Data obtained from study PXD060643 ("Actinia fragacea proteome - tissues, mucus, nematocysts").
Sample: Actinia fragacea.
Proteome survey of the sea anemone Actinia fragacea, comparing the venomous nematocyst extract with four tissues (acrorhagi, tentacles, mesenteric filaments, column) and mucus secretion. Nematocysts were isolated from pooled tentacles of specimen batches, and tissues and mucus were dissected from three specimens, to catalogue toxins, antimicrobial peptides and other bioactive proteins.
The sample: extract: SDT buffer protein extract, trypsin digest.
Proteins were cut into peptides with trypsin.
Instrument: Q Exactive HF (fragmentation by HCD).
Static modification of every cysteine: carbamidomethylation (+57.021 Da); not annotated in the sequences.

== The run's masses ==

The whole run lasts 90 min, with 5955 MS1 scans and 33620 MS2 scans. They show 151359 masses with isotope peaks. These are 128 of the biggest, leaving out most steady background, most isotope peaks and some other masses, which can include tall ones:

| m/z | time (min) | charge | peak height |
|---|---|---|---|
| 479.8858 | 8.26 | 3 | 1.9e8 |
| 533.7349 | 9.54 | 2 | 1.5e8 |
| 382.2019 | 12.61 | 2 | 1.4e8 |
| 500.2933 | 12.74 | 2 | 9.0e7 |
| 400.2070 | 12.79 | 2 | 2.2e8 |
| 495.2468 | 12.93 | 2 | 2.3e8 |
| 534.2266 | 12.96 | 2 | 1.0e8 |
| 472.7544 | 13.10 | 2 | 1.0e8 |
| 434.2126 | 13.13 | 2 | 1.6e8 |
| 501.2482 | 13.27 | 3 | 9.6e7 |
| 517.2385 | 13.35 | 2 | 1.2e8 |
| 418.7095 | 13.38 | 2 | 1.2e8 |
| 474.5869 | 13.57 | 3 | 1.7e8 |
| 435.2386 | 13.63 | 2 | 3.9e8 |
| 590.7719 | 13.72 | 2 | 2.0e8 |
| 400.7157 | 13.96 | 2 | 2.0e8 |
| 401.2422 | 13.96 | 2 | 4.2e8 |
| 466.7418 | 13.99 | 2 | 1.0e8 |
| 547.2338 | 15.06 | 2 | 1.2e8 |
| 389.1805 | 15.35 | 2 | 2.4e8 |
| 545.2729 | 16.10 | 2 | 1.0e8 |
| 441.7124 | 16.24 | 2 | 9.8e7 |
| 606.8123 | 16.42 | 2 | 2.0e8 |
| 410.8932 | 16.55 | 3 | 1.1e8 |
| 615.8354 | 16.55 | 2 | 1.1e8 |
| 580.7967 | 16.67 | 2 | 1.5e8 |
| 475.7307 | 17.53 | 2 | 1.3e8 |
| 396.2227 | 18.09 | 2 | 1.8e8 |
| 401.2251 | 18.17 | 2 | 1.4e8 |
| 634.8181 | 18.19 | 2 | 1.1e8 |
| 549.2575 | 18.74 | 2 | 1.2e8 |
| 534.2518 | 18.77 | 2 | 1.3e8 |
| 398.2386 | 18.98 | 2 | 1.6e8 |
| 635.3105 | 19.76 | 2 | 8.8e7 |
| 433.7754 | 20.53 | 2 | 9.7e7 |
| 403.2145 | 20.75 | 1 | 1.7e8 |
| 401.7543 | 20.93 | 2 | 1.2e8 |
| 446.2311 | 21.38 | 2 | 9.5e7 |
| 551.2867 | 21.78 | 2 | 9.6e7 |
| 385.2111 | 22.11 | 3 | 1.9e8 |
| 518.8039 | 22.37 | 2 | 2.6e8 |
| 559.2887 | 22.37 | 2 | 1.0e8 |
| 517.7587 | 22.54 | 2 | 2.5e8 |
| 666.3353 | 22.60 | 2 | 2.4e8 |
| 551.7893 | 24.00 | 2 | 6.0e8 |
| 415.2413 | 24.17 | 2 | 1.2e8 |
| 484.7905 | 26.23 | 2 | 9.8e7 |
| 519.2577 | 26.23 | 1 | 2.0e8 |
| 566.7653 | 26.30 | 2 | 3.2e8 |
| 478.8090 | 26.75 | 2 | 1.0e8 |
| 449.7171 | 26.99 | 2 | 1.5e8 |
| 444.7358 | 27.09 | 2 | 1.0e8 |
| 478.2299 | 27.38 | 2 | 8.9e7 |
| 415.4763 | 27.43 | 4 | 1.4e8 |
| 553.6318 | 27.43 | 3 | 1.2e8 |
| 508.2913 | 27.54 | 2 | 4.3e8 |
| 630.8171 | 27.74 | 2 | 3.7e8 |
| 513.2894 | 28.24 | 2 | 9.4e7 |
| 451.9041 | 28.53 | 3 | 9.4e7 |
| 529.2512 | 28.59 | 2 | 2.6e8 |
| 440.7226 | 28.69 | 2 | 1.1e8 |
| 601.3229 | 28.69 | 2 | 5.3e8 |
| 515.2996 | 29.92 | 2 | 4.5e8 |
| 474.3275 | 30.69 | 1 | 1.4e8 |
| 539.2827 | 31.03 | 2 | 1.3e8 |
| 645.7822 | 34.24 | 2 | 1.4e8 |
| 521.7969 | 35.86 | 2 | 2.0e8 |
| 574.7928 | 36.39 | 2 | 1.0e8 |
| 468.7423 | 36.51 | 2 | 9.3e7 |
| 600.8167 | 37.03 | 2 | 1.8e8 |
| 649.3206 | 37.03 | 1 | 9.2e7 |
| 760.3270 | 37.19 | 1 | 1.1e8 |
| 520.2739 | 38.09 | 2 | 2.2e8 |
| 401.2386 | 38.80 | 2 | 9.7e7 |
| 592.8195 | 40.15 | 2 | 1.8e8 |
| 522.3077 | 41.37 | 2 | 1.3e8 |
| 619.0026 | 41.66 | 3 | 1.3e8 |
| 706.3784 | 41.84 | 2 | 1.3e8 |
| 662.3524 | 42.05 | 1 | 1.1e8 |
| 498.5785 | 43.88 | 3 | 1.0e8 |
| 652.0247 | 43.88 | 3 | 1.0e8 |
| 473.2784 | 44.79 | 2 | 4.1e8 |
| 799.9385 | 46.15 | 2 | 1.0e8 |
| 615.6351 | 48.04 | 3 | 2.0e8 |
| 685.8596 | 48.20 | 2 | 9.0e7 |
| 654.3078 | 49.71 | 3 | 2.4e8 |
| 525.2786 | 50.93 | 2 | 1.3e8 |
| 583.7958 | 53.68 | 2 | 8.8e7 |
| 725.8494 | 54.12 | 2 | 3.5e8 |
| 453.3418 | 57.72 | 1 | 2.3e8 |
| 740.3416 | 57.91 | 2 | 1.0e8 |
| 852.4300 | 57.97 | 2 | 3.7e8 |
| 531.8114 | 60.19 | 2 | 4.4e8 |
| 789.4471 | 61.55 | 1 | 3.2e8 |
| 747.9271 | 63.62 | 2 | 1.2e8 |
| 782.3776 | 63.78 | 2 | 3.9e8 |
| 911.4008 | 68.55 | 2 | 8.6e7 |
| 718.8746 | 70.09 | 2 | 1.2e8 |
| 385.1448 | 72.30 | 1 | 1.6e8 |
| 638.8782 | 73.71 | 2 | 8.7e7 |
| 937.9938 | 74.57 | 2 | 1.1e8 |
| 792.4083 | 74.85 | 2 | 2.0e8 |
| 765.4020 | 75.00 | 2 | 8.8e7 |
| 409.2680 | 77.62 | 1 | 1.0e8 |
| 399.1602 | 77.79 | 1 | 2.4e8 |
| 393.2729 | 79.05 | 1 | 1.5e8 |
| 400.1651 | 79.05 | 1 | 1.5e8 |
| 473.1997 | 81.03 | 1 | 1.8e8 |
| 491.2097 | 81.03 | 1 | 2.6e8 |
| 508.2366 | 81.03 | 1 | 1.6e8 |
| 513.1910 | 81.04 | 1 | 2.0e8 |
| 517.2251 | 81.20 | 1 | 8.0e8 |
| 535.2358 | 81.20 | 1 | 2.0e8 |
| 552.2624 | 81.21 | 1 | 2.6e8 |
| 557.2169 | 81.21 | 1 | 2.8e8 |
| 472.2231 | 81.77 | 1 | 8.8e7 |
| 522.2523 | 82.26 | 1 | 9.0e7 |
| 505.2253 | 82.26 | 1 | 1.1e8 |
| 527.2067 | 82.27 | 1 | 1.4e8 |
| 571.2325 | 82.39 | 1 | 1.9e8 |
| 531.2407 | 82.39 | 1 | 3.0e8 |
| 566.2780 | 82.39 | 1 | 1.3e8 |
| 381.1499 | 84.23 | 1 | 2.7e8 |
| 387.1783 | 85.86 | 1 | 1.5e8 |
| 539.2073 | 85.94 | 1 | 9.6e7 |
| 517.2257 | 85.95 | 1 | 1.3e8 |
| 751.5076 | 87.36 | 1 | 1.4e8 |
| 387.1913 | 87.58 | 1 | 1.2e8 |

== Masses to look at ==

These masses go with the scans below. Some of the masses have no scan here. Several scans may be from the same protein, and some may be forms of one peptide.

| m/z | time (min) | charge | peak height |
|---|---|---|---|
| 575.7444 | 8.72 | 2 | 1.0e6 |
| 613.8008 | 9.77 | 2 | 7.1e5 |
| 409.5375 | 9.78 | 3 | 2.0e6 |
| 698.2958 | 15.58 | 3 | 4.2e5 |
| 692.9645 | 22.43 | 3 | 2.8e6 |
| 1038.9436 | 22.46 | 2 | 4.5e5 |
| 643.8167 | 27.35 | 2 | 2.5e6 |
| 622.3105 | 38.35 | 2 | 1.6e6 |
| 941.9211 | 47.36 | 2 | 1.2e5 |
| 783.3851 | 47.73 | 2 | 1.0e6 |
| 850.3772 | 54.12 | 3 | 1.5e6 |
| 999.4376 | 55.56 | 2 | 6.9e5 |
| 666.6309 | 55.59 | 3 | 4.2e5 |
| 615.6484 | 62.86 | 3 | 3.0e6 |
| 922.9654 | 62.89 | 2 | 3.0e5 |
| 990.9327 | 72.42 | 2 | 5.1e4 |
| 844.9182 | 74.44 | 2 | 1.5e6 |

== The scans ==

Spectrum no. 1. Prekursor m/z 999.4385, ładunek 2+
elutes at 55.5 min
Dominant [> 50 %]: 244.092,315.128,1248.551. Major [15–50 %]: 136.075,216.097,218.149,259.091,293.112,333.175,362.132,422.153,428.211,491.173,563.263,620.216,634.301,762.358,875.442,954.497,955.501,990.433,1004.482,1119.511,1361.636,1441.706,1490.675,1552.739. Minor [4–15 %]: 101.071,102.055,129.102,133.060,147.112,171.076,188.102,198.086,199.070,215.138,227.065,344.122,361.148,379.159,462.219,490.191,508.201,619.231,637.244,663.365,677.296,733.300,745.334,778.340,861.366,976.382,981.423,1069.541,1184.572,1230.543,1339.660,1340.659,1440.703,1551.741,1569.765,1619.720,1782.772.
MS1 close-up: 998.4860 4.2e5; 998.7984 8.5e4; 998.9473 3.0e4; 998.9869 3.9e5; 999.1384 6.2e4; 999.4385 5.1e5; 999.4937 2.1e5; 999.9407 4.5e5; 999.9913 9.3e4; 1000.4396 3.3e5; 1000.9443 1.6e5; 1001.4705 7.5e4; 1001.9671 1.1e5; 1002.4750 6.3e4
Fragment matches: 101.071: a1 | 102.055: immonium E | 129.102: y1-H2O | 136.075: immonium Y | 147.112: y1 | 188.102: a2 | 198.086: b2-H2O | 199.070: b2-NH3 | 216.097: b2 | 218.149: y2 | 259.091: int. EE | 293.112: int. YE | 333.175: y3 | 361.148: b3-H2O | 362.132: b3-NH3 | 379.159: b3 | 422.153: int. YEE | 462.219: y4 | 490.191: b4-H2O | 491.173: b4-NH3 | 508.201: b4 | 563.263: y5 | 619.231: b5-H2O | 620.216: b5-NH3 | 634.301: y6 | 637.244: b5 | 733.300: b6-NH3 | 745.334: y7-NH3 | 762.358: y7 | 875.442: y8 | 976.382: b8-H2O | 990.433: precursor-H2O++ | 1004.482: y9 | 1119.511: y10 | 1230.543: y11-H2O | 1248.551: y11 | 1361.636: y12 | 1490.675: y13 | 1619.720: y14 | 1782.772: y15
Proposed peptides:
1. QSYEELEDELQATEDAK: very high, 99%
Source protein: Myosin-10-like (LOC116307794, A0A6P8J216, Actinia tenebrosa)

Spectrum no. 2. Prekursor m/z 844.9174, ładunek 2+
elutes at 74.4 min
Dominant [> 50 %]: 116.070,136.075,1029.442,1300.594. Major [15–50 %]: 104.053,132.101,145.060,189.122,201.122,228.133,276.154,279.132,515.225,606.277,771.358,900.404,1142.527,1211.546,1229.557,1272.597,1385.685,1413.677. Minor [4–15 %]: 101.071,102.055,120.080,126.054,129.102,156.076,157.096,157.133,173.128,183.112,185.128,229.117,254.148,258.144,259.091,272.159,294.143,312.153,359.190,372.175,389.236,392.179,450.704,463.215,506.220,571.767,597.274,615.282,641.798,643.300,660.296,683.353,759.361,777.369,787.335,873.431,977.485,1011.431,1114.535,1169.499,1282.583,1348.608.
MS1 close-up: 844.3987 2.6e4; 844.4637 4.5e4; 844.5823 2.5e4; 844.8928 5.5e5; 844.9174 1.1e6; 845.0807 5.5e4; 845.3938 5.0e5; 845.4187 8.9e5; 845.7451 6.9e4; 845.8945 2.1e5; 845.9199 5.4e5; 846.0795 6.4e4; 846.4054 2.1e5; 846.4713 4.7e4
Fragment matches: 101.071: immonium Q | 102.055: a1 | 132.101: y1 | 145.060: int. SG | 157.133: int. AI-CO | 173.128: int. LS-CO | 183.112: int. LS-H2O | 185.128: int. AI | 189.122: y2 | 201.122: int. LS | 254.148: int. LSA-H2O | 258.144: y3-H2O | 259.091: int. EE | 272.159: int. LSA | 276.154: y3 | 359.190: int. SAIS | 372.175: int. EEL | 389.236: y4 | 450.704: b7++ | 506.220: b8-H2O++ | 515.225: b8++ | 571.767: b9++ | 606.277: b10-H2O++ | 615.282: b10++ | 641.798: b11-H2O++ | 643.300: b5 | 771.358: b6 | 900.404: b7 | 1011.431: b8-H2O | 1029.442: b8 | 1114.535: a9 | 1142.527: b9 | 1211.546: b10-H2O | 1229.557: b10 | 1272.597: a11 | 1282.583: b11-H2O | 1300.594: b11 | 1385.685: a12 | 1413.677: b12
Proposed peptides:
1. ERDELQEELSAISGL: very high, 99%
Source protein: Myosin-10-like (LOC116307794, A0A6P8J216, Actinia tenebrosa)

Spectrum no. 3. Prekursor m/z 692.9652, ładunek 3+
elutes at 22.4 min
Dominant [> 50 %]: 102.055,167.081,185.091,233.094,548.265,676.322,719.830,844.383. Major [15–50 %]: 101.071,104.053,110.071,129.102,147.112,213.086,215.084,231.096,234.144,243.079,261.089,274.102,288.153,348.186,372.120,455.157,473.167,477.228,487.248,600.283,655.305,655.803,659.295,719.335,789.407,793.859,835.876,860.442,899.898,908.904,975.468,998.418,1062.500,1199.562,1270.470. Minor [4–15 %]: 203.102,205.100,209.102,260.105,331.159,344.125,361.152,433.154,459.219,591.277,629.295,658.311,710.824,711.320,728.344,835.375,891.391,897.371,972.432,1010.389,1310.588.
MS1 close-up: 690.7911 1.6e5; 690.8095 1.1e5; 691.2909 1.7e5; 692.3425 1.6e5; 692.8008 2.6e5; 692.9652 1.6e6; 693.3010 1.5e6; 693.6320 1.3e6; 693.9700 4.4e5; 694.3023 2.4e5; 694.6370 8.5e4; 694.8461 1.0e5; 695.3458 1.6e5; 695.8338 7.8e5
Fragment matches: 101.071: immonium Q | 102.055: a1 | 104.053: immonium M | 110.071: immonium H | 129.102: y1-H2O | 147.112: y1 | 203.102: int. ET-CO | 213.086: int. ET-H2O | 231.096: int. ET | 233.094: a2 | 234.144: y2 | 243.079: b2-H2O | 260.105: int. MQ | 261.089: b2 | 274.102: int. SDA | 331.159: y3-NH3 | 348.186: y3 | 361.152: int. TMQ | 372.120: b3-H2O | 459.219: y4-H2O | 473.167: b4-H2O | 477.228: y4 | 548.265: y5 | 591.277: y11-H2O++ | 600.283: y11++ | 655.305: y12-H2O++ | 655.803: y12-NH3++ | 658.311: y6-H2O | 659.295: y6-NH3 | 676.322: y6 | 719.335: y13-H2O++ | 719.830: y13-NH3++ | 728.344: y13++ | 789.407: y7 | 793.859: y14++ | 835.375: y15-H2O++ | 835.876: y15-NH3++ | 844.383: y15++ | 860.442: y8 | 899.898: y16-H2O++ | 908.904: y16++ | 975.468: y9 | 1062.500: y10 | 1199.562: y11 | 1270.470: b11-H2O | 1310.588: y12-NH3
Proposed peptides:
1. EMETMQQHSDALQAENSK: very high, 99%
Source protein: Myosin-10-like (LOC116307794, A0A6P8J216, Actinia tenebrosa)

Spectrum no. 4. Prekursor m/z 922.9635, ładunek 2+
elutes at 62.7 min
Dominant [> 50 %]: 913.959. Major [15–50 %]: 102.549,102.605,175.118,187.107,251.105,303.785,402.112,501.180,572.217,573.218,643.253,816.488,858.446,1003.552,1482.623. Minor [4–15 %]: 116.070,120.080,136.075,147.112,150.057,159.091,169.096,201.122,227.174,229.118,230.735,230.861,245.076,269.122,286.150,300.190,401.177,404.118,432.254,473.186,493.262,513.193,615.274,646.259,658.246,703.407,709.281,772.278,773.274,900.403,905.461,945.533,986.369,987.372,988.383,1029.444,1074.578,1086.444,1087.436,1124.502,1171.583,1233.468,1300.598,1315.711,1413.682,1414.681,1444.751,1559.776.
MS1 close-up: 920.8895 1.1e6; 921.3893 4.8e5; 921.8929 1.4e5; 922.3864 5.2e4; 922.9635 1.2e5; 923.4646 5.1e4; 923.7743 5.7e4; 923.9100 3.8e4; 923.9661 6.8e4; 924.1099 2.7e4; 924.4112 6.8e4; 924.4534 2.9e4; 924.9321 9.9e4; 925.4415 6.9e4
Compared with scan 2, the neutral mass is about 156.09 Da heavier. Recurring here: scan 2's b7, b8, b11 and b12. Shifted by that mass: that scan's y3 to 432.254 (y4 here).
Fragment matches: 175.118: y1 | 269.122: b2-NH3 | 286.150: b2 | 401.177: b3 | 432.254: y4 | 513.193: b4-NH3 | 703.407: y7 | 816.488: y8 | 858.446: y15++ | 900.403: b7 | 913.959: precursor-H2O++ | 945.533: y9 | 1029.444: b8 | 1074.578: y10 | 1300.598: b11 | 1315.711: y12 | 1413.682: b12 | 1414.681: b12 iso1 | 1444.751: y13 | 1559.776: y14
Proposed peptides:
1. ERDELQEELSAISGLR: very high, 99%
Source protein: Myosin-10-like (LOC116307794, A0A6P8J216, Actinia tenebrosa)

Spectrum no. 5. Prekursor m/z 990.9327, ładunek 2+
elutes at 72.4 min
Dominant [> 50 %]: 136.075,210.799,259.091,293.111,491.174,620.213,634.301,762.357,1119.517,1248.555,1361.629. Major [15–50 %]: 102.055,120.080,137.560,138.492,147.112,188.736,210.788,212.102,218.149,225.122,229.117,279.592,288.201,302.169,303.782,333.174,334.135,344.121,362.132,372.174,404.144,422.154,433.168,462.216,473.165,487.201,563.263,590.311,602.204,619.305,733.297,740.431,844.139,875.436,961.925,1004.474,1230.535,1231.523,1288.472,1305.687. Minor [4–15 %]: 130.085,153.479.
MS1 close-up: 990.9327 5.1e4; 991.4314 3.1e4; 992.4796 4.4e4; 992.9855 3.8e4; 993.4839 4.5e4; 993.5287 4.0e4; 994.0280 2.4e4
Compared with scan 1, the neutral mass is about 17.01 Da lighter. Recurring here: scan 1's y5, y6, y7, y8, y9, y10, y11 and y12.
Fragment matches: 102.055: immonium E | 130.085: y1-NH3 | 136.075: immonium Y | 147.112: y1 | 218.149: y2 | 259.091: int. EE | 293.111: int. YE | 333.174: y3 | 334.135: a3 | 344.121: b3-H2O | 362.132: b3 | 372.174: int. EEL | 404.144: int. YEE-H2O | 422.154: int. YEE | 462.216: y4 | 473.165: b4-H2O | 487.201: int. ELED | 491.174: b4 | 563.263: y5 | 602.204: b5-H2O | 620.213: b5 | 634.301: y6 | 733.297: b6 | 762.357: y7 | 875.436: y8 | 1004.474: y9 | 1119.517: y10 | 1230.535: y11-H2O | 1231.523: y11-NH3 | 1248.555: y11 | 1361.629: y12
Proposed peptides:
1. [-17.0265]-QSYEELEDELQATEDAK: very high, 99%
Source protein: Myosin-10-like (LOC116307794, A0A6P8J216, Actinia tenebrosa)

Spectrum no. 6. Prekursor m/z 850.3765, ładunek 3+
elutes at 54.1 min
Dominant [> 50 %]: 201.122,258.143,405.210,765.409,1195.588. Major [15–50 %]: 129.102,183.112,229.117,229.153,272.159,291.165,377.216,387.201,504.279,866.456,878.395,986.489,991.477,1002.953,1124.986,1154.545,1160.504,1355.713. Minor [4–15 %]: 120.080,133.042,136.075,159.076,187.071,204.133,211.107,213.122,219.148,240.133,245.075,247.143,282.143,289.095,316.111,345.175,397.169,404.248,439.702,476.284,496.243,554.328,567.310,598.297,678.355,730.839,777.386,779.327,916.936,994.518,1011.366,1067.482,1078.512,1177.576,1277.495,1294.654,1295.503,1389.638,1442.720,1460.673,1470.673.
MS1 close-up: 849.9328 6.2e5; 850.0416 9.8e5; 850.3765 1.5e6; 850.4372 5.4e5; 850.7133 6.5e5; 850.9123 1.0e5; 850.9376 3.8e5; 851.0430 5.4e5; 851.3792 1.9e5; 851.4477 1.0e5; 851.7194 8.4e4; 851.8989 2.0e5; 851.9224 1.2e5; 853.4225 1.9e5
Fragment matches: 120.080: immonium F | 129.102: y1-H2O | 136.075: immonium Y | 496.243: b5-H2O | 878.395: b8 | 991.477: b9 | 1078.512: b10
Proposed peptides:
1. AAEELSNYLSEPSN[+0.9840]DIEFGGYDK: very low, 25%
2. something unlisted: moderate, 75%
Source protein: CLIP-associating protein 1-like isoform X1 (LOC116301810, A0A6P8IK23, Actinia tenebrosa), if the peptide is right

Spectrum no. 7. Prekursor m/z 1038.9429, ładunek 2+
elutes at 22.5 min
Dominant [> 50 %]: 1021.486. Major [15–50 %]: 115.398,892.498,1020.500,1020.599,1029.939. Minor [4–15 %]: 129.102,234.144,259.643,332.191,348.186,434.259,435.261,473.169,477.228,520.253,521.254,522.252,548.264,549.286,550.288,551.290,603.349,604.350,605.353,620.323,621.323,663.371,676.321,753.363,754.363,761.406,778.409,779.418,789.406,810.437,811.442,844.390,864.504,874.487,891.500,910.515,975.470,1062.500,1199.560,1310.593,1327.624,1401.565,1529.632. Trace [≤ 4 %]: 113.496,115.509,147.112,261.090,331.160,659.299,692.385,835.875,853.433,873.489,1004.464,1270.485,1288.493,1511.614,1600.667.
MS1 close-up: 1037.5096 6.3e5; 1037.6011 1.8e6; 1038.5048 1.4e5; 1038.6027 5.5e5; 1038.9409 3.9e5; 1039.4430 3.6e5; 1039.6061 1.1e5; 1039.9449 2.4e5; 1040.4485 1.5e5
The same neutral mass as scan 3, at another charge and at about the same time. The peaks in common include scan 3's y4, y5, y6, y7, y9, y10, y11 and y15++.
Fragment matches: 129.102: y1-H2O | 147.112: y1 | 234.144: y2 | 261.090: b2 | 331.160: y3-NH3 | 348.186: y3 | 473.169: b4-H2O | 477.228: y4 | 548.264: y5 | 659.299: y6-NH3 | 676.321: y6 | 789.406: y7 | 835.875: y15-NH3++ | 844.390: y15++ | 975.470: y9 | 1029.939: precursor-H2O++ | 1062.500: y10 | 1199.560: y11 | 1270.485: b11-H2O | 1288.493: b11 | 1310.593: y12-NH3 | 1327.624: y12 | 1401.565: b12 | 1511.614: b13-H2O | 1529.632: b13 | 1600.667: b14
Proposed peptides:
1. EMETMQQHSDALQAENSK: high, 90%
Source protein: Myosin-10-like (LOC116307794, A0A6P8J216, Actinia tenebrosa)

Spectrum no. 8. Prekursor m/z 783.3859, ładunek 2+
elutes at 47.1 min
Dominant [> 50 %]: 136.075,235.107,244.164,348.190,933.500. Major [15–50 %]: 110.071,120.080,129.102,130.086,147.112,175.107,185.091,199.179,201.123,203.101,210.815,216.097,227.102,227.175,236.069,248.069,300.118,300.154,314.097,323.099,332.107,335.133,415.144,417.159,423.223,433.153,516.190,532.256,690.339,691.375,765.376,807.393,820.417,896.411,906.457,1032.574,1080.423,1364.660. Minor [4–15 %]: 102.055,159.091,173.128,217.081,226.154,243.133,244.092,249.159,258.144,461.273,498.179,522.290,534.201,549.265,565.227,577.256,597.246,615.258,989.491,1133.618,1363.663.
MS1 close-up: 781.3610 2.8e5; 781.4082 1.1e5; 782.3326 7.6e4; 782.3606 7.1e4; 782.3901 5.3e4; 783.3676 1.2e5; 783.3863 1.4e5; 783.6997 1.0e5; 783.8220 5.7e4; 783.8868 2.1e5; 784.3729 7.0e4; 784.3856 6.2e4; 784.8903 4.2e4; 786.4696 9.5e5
Fragment matches: 102.055: immonium E | 129.102: y1-H2O | 130.086: y1-NH3 | 136.075: immonium Y | 147.112: y1 | 173.128: int. TV-CO | 175.107: a2 | 185.091: b2-H2O | 201.123: int. TV | 203.101: b2 | 217.081: int. TD | 226.154: y2-H2O | 243.133: int. LE | 244.164: y2 | 300.118: b3-H2O | 300.154: int. LEG | 314.097: int. TDD-H2O | 332.107: int. TDD | 335.133: int. GYN | 415.144: b4-H2O | 433.153: b4 | 516.190: b5-H2O | 534.201: b5 | 615.258: b6-H2O | 691.375: y6 | 820.417: y7 | 933.500: y8 | 1032.574: y9 | 1133.618: y10 | 1363.663: y12 | 1364.660: y12 iso1
Proposed peptides:
1. TTDDTVLEGYNIPK: very high, 99%
Source protein: Steroid 21-hydroxylase (LOC116300467, A0A6P8IAL8, Actinia tenebrosa)

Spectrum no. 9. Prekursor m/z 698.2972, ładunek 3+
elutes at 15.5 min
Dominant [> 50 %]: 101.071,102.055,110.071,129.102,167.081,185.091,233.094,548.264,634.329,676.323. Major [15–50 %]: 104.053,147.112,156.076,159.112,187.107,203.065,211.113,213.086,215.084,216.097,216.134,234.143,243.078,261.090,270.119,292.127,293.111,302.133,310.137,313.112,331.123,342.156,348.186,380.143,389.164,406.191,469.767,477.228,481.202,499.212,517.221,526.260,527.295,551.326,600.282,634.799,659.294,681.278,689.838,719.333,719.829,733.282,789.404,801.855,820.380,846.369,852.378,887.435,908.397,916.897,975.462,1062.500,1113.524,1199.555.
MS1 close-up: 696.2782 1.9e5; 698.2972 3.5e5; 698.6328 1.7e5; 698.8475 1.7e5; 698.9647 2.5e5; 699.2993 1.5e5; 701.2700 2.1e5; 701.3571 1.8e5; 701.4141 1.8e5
Compared with scan 3, this peptide measures about 16.00 Da heavier. Recurring here: scan 3's y4, y5, y6, y7, y9, y10, y11 and y11++. Shifted by that mass, divided by the ion's charge: scan 3's y14++ to 801.855, y15++ to 852.378, y16++ to 916.897.
Fragment matches: 101.071: immonium Q | 102.055: a1 | 104.053: immonium M | 110.071: immonium H | 129.102: y1-H2O | 147.112: y1 | 216.134: y2-H2O | 233.094: a2 | 234.143: y2 | 243.078: b2-H2O | 261.090: b2 | 313.112: int. ENS-H2O | 331.123: int. ENS | 348.186: y3 | 477.228: y4 | 548.264: y5 | 600.282: y11++ | 659.294: y6-NH3 | 676.323: y6 | 719.333: y13-H2O++ | 719.829: y13-NH3++ | 789.404: y7 | 801.855: y14++ | 820.380: y15-CH4SO++ | 852.378: y15++ | 908.397: y16-NH3++ | 916.897: y16++ | 975.462: y9 | 1062.500: y10 | 1199.555: y11
Proposed peptides:
1. EMETM[+15.9949]QQHSDALQAENSK: very high, 99%
Source protein: Myosin-10-like (LOC116307794, A0A6P8J216, Actinia tenebrosa)

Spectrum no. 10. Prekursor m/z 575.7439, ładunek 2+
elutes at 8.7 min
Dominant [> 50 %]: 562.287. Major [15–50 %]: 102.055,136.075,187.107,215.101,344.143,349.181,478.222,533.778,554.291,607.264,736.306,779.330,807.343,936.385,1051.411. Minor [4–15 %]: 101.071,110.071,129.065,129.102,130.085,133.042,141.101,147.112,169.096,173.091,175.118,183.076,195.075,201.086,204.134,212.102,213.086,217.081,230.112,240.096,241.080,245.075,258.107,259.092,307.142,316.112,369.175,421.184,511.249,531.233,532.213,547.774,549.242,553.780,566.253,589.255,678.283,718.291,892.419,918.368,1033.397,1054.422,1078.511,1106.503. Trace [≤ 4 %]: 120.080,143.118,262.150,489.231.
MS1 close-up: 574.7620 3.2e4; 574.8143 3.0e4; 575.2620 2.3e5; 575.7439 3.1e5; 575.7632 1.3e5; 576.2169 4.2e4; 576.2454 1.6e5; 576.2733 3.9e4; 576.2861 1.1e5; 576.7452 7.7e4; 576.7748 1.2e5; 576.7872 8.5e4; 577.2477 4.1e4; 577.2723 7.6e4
Fragment matches: 102.055: immonium E | 173.091: int. EA-CO | 175.118: y1 | 183.076: int. EA-H2O | 187.107: a2 | 201.086: int. EA | 215.101: b2 | 217.081: int. ES | 241.080: int. EE-H2O | 245.075: int. DE | 259.092: int. EE | 262.150: y2 | 316.112: int. DEA | 344.143: b3 | 349.181: y3 | 478.222: y4 | 589.255: y5-H2O | 607.264: y5 | 718.291: y6-H2O | 736.306: y6 | 807.343: y7 | 918.368: y8-H2O | 936.385: y8 | 1033.397: y9-H2O | 1051.411: y9
Proposed peptides:
1. VDEAEEESSR: very high, 99%
Source protein: Myosin-10-like (LOC116307794, A0A6P8J216, Actinia tenebrosa)

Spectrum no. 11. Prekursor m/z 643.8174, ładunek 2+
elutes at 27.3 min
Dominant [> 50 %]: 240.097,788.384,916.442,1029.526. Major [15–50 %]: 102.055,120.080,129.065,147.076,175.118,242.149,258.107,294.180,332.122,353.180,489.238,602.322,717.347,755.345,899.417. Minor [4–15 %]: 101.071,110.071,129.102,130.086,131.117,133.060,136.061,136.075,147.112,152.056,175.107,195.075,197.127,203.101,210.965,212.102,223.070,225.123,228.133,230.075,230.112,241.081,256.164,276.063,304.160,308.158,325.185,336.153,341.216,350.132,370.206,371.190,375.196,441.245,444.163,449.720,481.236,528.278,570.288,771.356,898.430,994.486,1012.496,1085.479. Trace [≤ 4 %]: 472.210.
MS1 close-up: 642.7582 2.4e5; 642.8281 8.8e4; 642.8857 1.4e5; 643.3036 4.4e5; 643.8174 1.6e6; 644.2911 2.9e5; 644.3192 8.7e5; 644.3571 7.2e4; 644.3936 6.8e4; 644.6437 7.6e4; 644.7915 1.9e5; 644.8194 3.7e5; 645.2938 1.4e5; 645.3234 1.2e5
Fragment matches: 101.071: immonium Q | 102.055: a1 | 175.118: y1 | 228.133: int. LN | 230.112: a2 | 240.097: b2-H2O | 241.081: b2-NH3 | 242.149: int. QL | 258.107: b2 | 304.160: y2 | 353.180: b3-H2O | 370.206: int. QLQ | 371.190: b3 | 375.196: y3 | 441.245: int. QLQA | 449.720: y8-H2O++ | 472.210: y4-NH3 | 481.236: b4-H2O | 489.238: y4 | 570.288: b5 | 602.322: y5 | 717.347: y6 | 771.356: y7-NH3 | 788.384: y7 | 898.430: y8-H2O | 899.417: y8-NH3 | 916.442: y8 | 1012.496: y9-NH3 | 1029.526: y9
Proposed peptides:
1. EQLQADLNAER: very high, 99%
Source protein: Myosin-10-like (LOC116307794, A0A6P8J216, Actinia tenebrosa)

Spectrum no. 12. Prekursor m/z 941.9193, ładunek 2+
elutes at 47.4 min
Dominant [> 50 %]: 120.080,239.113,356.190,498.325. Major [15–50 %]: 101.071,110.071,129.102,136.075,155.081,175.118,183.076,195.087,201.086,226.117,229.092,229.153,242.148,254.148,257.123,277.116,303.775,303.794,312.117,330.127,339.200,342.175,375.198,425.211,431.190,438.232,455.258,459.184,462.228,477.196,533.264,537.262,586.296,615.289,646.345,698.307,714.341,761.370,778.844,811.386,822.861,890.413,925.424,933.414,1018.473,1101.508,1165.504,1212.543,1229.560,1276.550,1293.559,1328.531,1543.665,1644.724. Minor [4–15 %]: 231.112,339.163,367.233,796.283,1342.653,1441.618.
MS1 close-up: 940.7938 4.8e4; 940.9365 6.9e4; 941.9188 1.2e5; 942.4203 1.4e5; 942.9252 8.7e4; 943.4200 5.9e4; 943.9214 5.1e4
Fragment matches: 101.071: immonium Q | 120.080: immonium F | 175.118: y1 | 183.076: b2-H2O | 201.086: b2 | 312.117: b3-H2O | 330.127: b3 | 375.198: y3 | 459.184: b4-H2O | 462.228: y4 | 477.196: b4 | 533.264: y5 | 646.345: y6 | 761.370: y7 | 890.413: y8 | 933.414: precursor-NH3++ | 1018.473: y9 | 1101.508: y10-CH4SO | 1165.504: y10 | 1229.560: y11-CH4SO | 1276.550: y11-NH3 | 1293.559: y11 | 1342.653: y12-CH4SO | 1644.724: b15-CH4SO
Proposed peptides:
1. EAEFLQM[+15.9949]QEDLASAER: high, 90%
Source protein: Myosin-10-like (LOC116307794, A0A6P8J216, Actinia tenebrosa)

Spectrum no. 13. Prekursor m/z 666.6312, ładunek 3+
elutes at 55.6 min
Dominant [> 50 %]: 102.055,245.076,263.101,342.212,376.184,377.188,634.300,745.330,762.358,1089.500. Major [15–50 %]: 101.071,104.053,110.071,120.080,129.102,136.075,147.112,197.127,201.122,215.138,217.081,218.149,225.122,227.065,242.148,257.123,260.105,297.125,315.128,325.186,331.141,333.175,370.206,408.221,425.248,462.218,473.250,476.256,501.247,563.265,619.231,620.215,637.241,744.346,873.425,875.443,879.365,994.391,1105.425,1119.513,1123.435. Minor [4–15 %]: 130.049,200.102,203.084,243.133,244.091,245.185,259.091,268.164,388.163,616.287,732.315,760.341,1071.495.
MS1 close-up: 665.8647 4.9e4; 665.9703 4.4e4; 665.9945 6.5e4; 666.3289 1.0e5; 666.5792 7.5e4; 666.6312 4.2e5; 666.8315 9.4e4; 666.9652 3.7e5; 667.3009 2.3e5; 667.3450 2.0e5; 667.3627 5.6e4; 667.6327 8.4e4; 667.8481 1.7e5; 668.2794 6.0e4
The same neutral mass as scan 1, in a different charge state and at about the same time. Recurring here: scan 1's y2, y3, y4, y5, y6, y7, y8 and y10.
Fragment matches: 101.071: a1 | 102.055: immonium E | 129.102: y1-H2O | 136.075: immonium Y | 147.112: y1 | 201.122: y2-NH3 | 218.149: y2 | 333.175: y3 | 462.218: y4 | 563.265: y5 | 616.287: y6-H2O | 619.231: b5-H2O | 620.215: b5-NH3 | 634.300: y6 | 637.241: b5 | 732.315: b6-H2O | 744.346: y7-H2O | 745.330: y7-NH3 | 762.358: y7 | 875.443: y8 | 879.365: b7 | 994.391: b8 | 1105.425: b9-H2O | 1119.513: y10 | 1123.435: b9
Proposed peptides:
1. QSYEELEDELQATEDAK: very high, 99%
Source protein: Myosin-10-like (LOC116307794, A0A6P8J216, Actinia tenebrosa)

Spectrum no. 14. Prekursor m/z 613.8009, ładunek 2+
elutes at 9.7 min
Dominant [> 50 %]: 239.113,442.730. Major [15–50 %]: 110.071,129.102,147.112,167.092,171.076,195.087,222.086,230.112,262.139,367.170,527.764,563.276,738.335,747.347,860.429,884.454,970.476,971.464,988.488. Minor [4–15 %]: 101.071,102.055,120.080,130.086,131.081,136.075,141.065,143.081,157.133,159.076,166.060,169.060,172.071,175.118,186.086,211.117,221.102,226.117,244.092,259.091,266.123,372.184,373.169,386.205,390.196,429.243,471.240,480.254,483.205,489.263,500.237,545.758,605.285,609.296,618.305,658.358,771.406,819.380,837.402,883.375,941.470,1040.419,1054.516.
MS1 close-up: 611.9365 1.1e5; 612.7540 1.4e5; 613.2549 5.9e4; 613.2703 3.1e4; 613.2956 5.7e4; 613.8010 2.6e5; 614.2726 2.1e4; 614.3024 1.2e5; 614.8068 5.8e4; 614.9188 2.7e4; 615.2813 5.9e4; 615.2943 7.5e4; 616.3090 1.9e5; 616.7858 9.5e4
Fragment matches: 101.071: immonium Q | 102.055: immonium E | 110.071: immonium H | 129.102: y1-H2O | 130.086: y1-NH3 | 147.112: y1 | 211.117: a2 | 221.102: b2-H2O | 239.113: b2 | 244.092: int. QD | 259.091: int. EE | 262.139: y2 | 266.123: int. HQ | 367.170: b3 | 372.184: y3-H2O | 373.169: y3-NH3 | 390.196: y3 | 471.240: int. LEEV | 480.254: b4 | 489.263: y4 | 563.276: y9++ | 605.285: precursor-NH3++ | 609.296: b5 | 618.305: y5 | 738.335: b6 | 747.347: y6 | 837.402: b7 | 860.429: y7 | 970.476: y8-H2O | 971.464: y8-NH3 | 988.488: y8
Proposed peptides:
1. THQLEEVQDK: very high, 99%
Source protein: Myosin-10-like (LOC116307794, A0A6P8J216, Actinia tenebrosa)

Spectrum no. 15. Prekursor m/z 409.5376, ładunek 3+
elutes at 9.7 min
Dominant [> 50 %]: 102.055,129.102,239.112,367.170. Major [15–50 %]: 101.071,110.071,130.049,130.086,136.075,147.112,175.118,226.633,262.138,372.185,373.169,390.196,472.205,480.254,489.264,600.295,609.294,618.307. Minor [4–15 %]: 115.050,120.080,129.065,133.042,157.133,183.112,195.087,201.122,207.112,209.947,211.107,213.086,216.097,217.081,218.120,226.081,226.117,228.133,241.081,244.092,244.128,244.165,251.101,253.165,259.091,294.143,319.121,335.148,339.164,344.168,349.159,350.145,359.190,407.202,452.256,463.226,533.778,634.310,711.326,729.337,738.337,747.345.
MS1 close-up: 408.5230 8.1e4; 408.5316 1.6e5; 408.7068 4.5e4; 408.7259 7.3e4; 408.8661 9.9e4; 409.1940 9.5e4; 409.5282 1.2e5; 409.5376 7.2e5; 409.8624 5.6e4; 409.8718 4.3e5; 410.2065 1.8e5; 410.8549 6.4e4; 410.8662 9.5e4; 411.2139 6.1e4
The same neutral mass as scan 14, in a different charge state and at about the same time. Shared peaks include that scan's b5, b6, y1, y2, y3, y4, y5 and y6.
Fragment matches: 101.071: immonium Q | 102.055: immonium E | 110.071: immonium H | 129.102: y1-H2O | 130.086: y1-NH3 | 147.112: y1 | 216.097: int. QD-CO | 228.133: int. VQ | 239.112: b2 | 241.081: int. EE-H2O | 244.092: int. QD | 244.128: y2-H2O | 259.091: int. EE | 262.138: y2 | 349.159: b3-H2O | 350.145: b3-NH3 | 367.170: b3 | 372.185: y3-H2O | 373.169: y3-NH3 | 390.196: y3 | 452.256: a4 | 463.226: b4-NH3 | 472.205: int. EVQD | 480.254: b4 | 489.264: y4 | 600.295: y5-H2O | 609.294: b5 | 618.307: y5 | 729.337: y6-H2O | 738.337: b6 | 747.345: y6
Proposed peptides:
1. THQLEEVQDK: very high, 99%
Source protein: Myosin-10-like (LOC116307794, A0A6P8J216, Actinia tenebrosa)

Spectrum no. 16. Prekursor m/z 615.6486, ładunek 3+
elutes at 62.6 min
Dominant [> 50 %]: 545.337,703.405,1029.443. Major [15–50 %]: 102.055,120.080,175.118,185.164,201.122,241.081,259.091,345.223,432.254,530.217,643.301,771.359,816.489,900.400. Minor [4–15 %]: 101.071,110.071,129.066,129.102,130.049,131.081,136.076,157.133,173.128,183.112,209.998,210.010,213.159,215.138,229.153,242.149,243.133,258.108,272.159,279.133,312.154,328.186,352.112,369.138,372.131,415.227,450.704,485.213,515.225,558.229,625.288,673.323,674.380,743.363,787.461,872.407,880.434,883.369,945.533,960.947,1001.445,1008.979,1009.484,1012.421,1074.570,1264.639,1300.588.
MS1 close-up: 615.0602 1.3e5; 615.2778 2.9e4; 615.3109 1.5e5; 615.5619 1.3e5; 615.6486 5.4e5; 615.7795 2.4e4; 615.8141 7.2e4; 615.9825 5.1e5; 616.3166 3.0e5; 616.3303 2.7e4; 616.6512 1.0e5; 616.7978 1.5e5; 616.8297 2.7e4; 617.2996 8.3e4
The same neutral mass as scan 4, at another charge and at about the same time. The peaks in common include scan 4's b8, b11, y1, y4, y7, y8, y9 and y10.
Fragment matches: 101.071: immonium Q | 102.055: a1 | 173.128: int. LS-CO | 175.118: y1 | 183.112: int. LS-H2O | 201.122: int. LS | 215.138: int. EL-CO | 241.081: int. EE-H2O | 242.149: int. LQ | 243.133: int. EL | 258.108: int. QE | 259.091: int. EE | 272.159: int. LSA | 345.223: y3 | 415.227: y4-NH3 | 432.254: y4 | 450.704: b7++ | 515.225: b8++ | 530.217: b4 | 545.337: y5 | 625.288: b5-H2O | 643.301: b5 | 703.405: y7 | 743.363: a6 | 771.359: b6 | 816.489: y8 | 872.407: a7 | 883.369: b7-NH3 | 900.400: b7 | 945.533: y9 | 1001.445: a8 | 1012.421: b8-NH3 | 1029.443: b8 | 1074.570: y10 | 1300.588: b11
Proposed peptides:
1. ERDELQEELSAISGLR: very high, 99%
Source protein: Myosin-10-like (LOC116307794, A0A6P8J216, Actinia tenebrosa)

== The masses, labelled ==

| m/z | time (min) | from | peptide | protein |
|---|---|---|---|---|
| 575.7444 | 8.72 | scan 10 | VDEAEEESSR | Myosin-10-like (A0A6P8J216) |
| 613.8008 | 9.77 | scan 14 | THQLEEVQDK | Myosin-10-like (A0A6P8J216) |
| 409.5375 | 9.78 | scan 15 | THQLEEVQDK | Myosin-10-like (A0A6P8J216) |
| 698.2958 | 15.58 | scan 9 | EMETM[+15.9949]QQHSDALQAENSK | Myosin-10-like (A0A6P8J216) |
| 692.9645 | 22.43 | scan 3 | EMETMQQHSDALQAENSK | Myosin-10-like (A0A6P8J216) |
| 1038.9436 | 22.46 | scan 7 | EMETMQQHSDALQAENSK | Myosin-10-like (A0A6P8J216) |
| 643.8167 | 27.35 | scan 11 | EQLQADLNAER | Myosin-10-like (A0A6P8J216) |
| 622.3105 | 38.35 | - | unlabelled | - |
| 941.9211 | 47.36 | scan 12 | EAEFLQM[+15.9949]QEDLASAER | Myosin-10-like (A0A6P8J216) |
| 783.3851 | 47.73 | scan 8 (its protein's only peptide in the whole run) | TTDDTVLEGYNIPK | Steroid 21-hydroxylase (A0A6P8IAL8) (rests on one peptide) |
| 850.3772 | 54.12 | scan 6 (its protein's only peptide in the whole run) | AAEELSNYLSEPSN[+0.9840]DIEFGGYDK (only a guess) | CLIP-associating protein 1-like isoform X1 (A0A6P8IK23), if the peptide is right (rests on one peptide) |
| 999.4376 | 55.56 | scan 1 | QSYEELEDELQATEDAK | Myosin-10-like (A0A6P8J216) |
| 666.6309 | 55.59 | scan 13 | QSYEELEDELQATEDAK | Myosin-10-like (A0A6P8J216) |
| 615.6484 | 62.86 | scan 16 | ERDELQEELSAISGLR | Myosin-10-like (A0A6P8J216) |
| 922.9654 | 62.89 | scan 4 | ERDELQEELSAISGLR | Myosin-10-like (A0A6P8J216) |
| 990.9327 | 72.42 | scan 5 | [-17.0265]-QSYEELEDELQATEDAK | Myosin-10-like (A0A6P8J216) |
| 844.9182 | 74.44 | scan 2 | ERDELQEELSAISGL | Myosin-10-like (A0A6P8J216) |

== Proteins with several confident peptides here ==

- Scans 1, 2, 3, 4, 5, 7, 9, 10, 11, 12, 13, 14, 15 and 16: 8 peptides of Myosin-10-like (LOC116307794, A0A6P8J216, Actinia tenebrosa). These scans cover residues 1388-1405, 1477-1486, 1534-1550, 1674-1689, 1697-1712, 1755-1765 and 1874-1883 of its 1961 residues.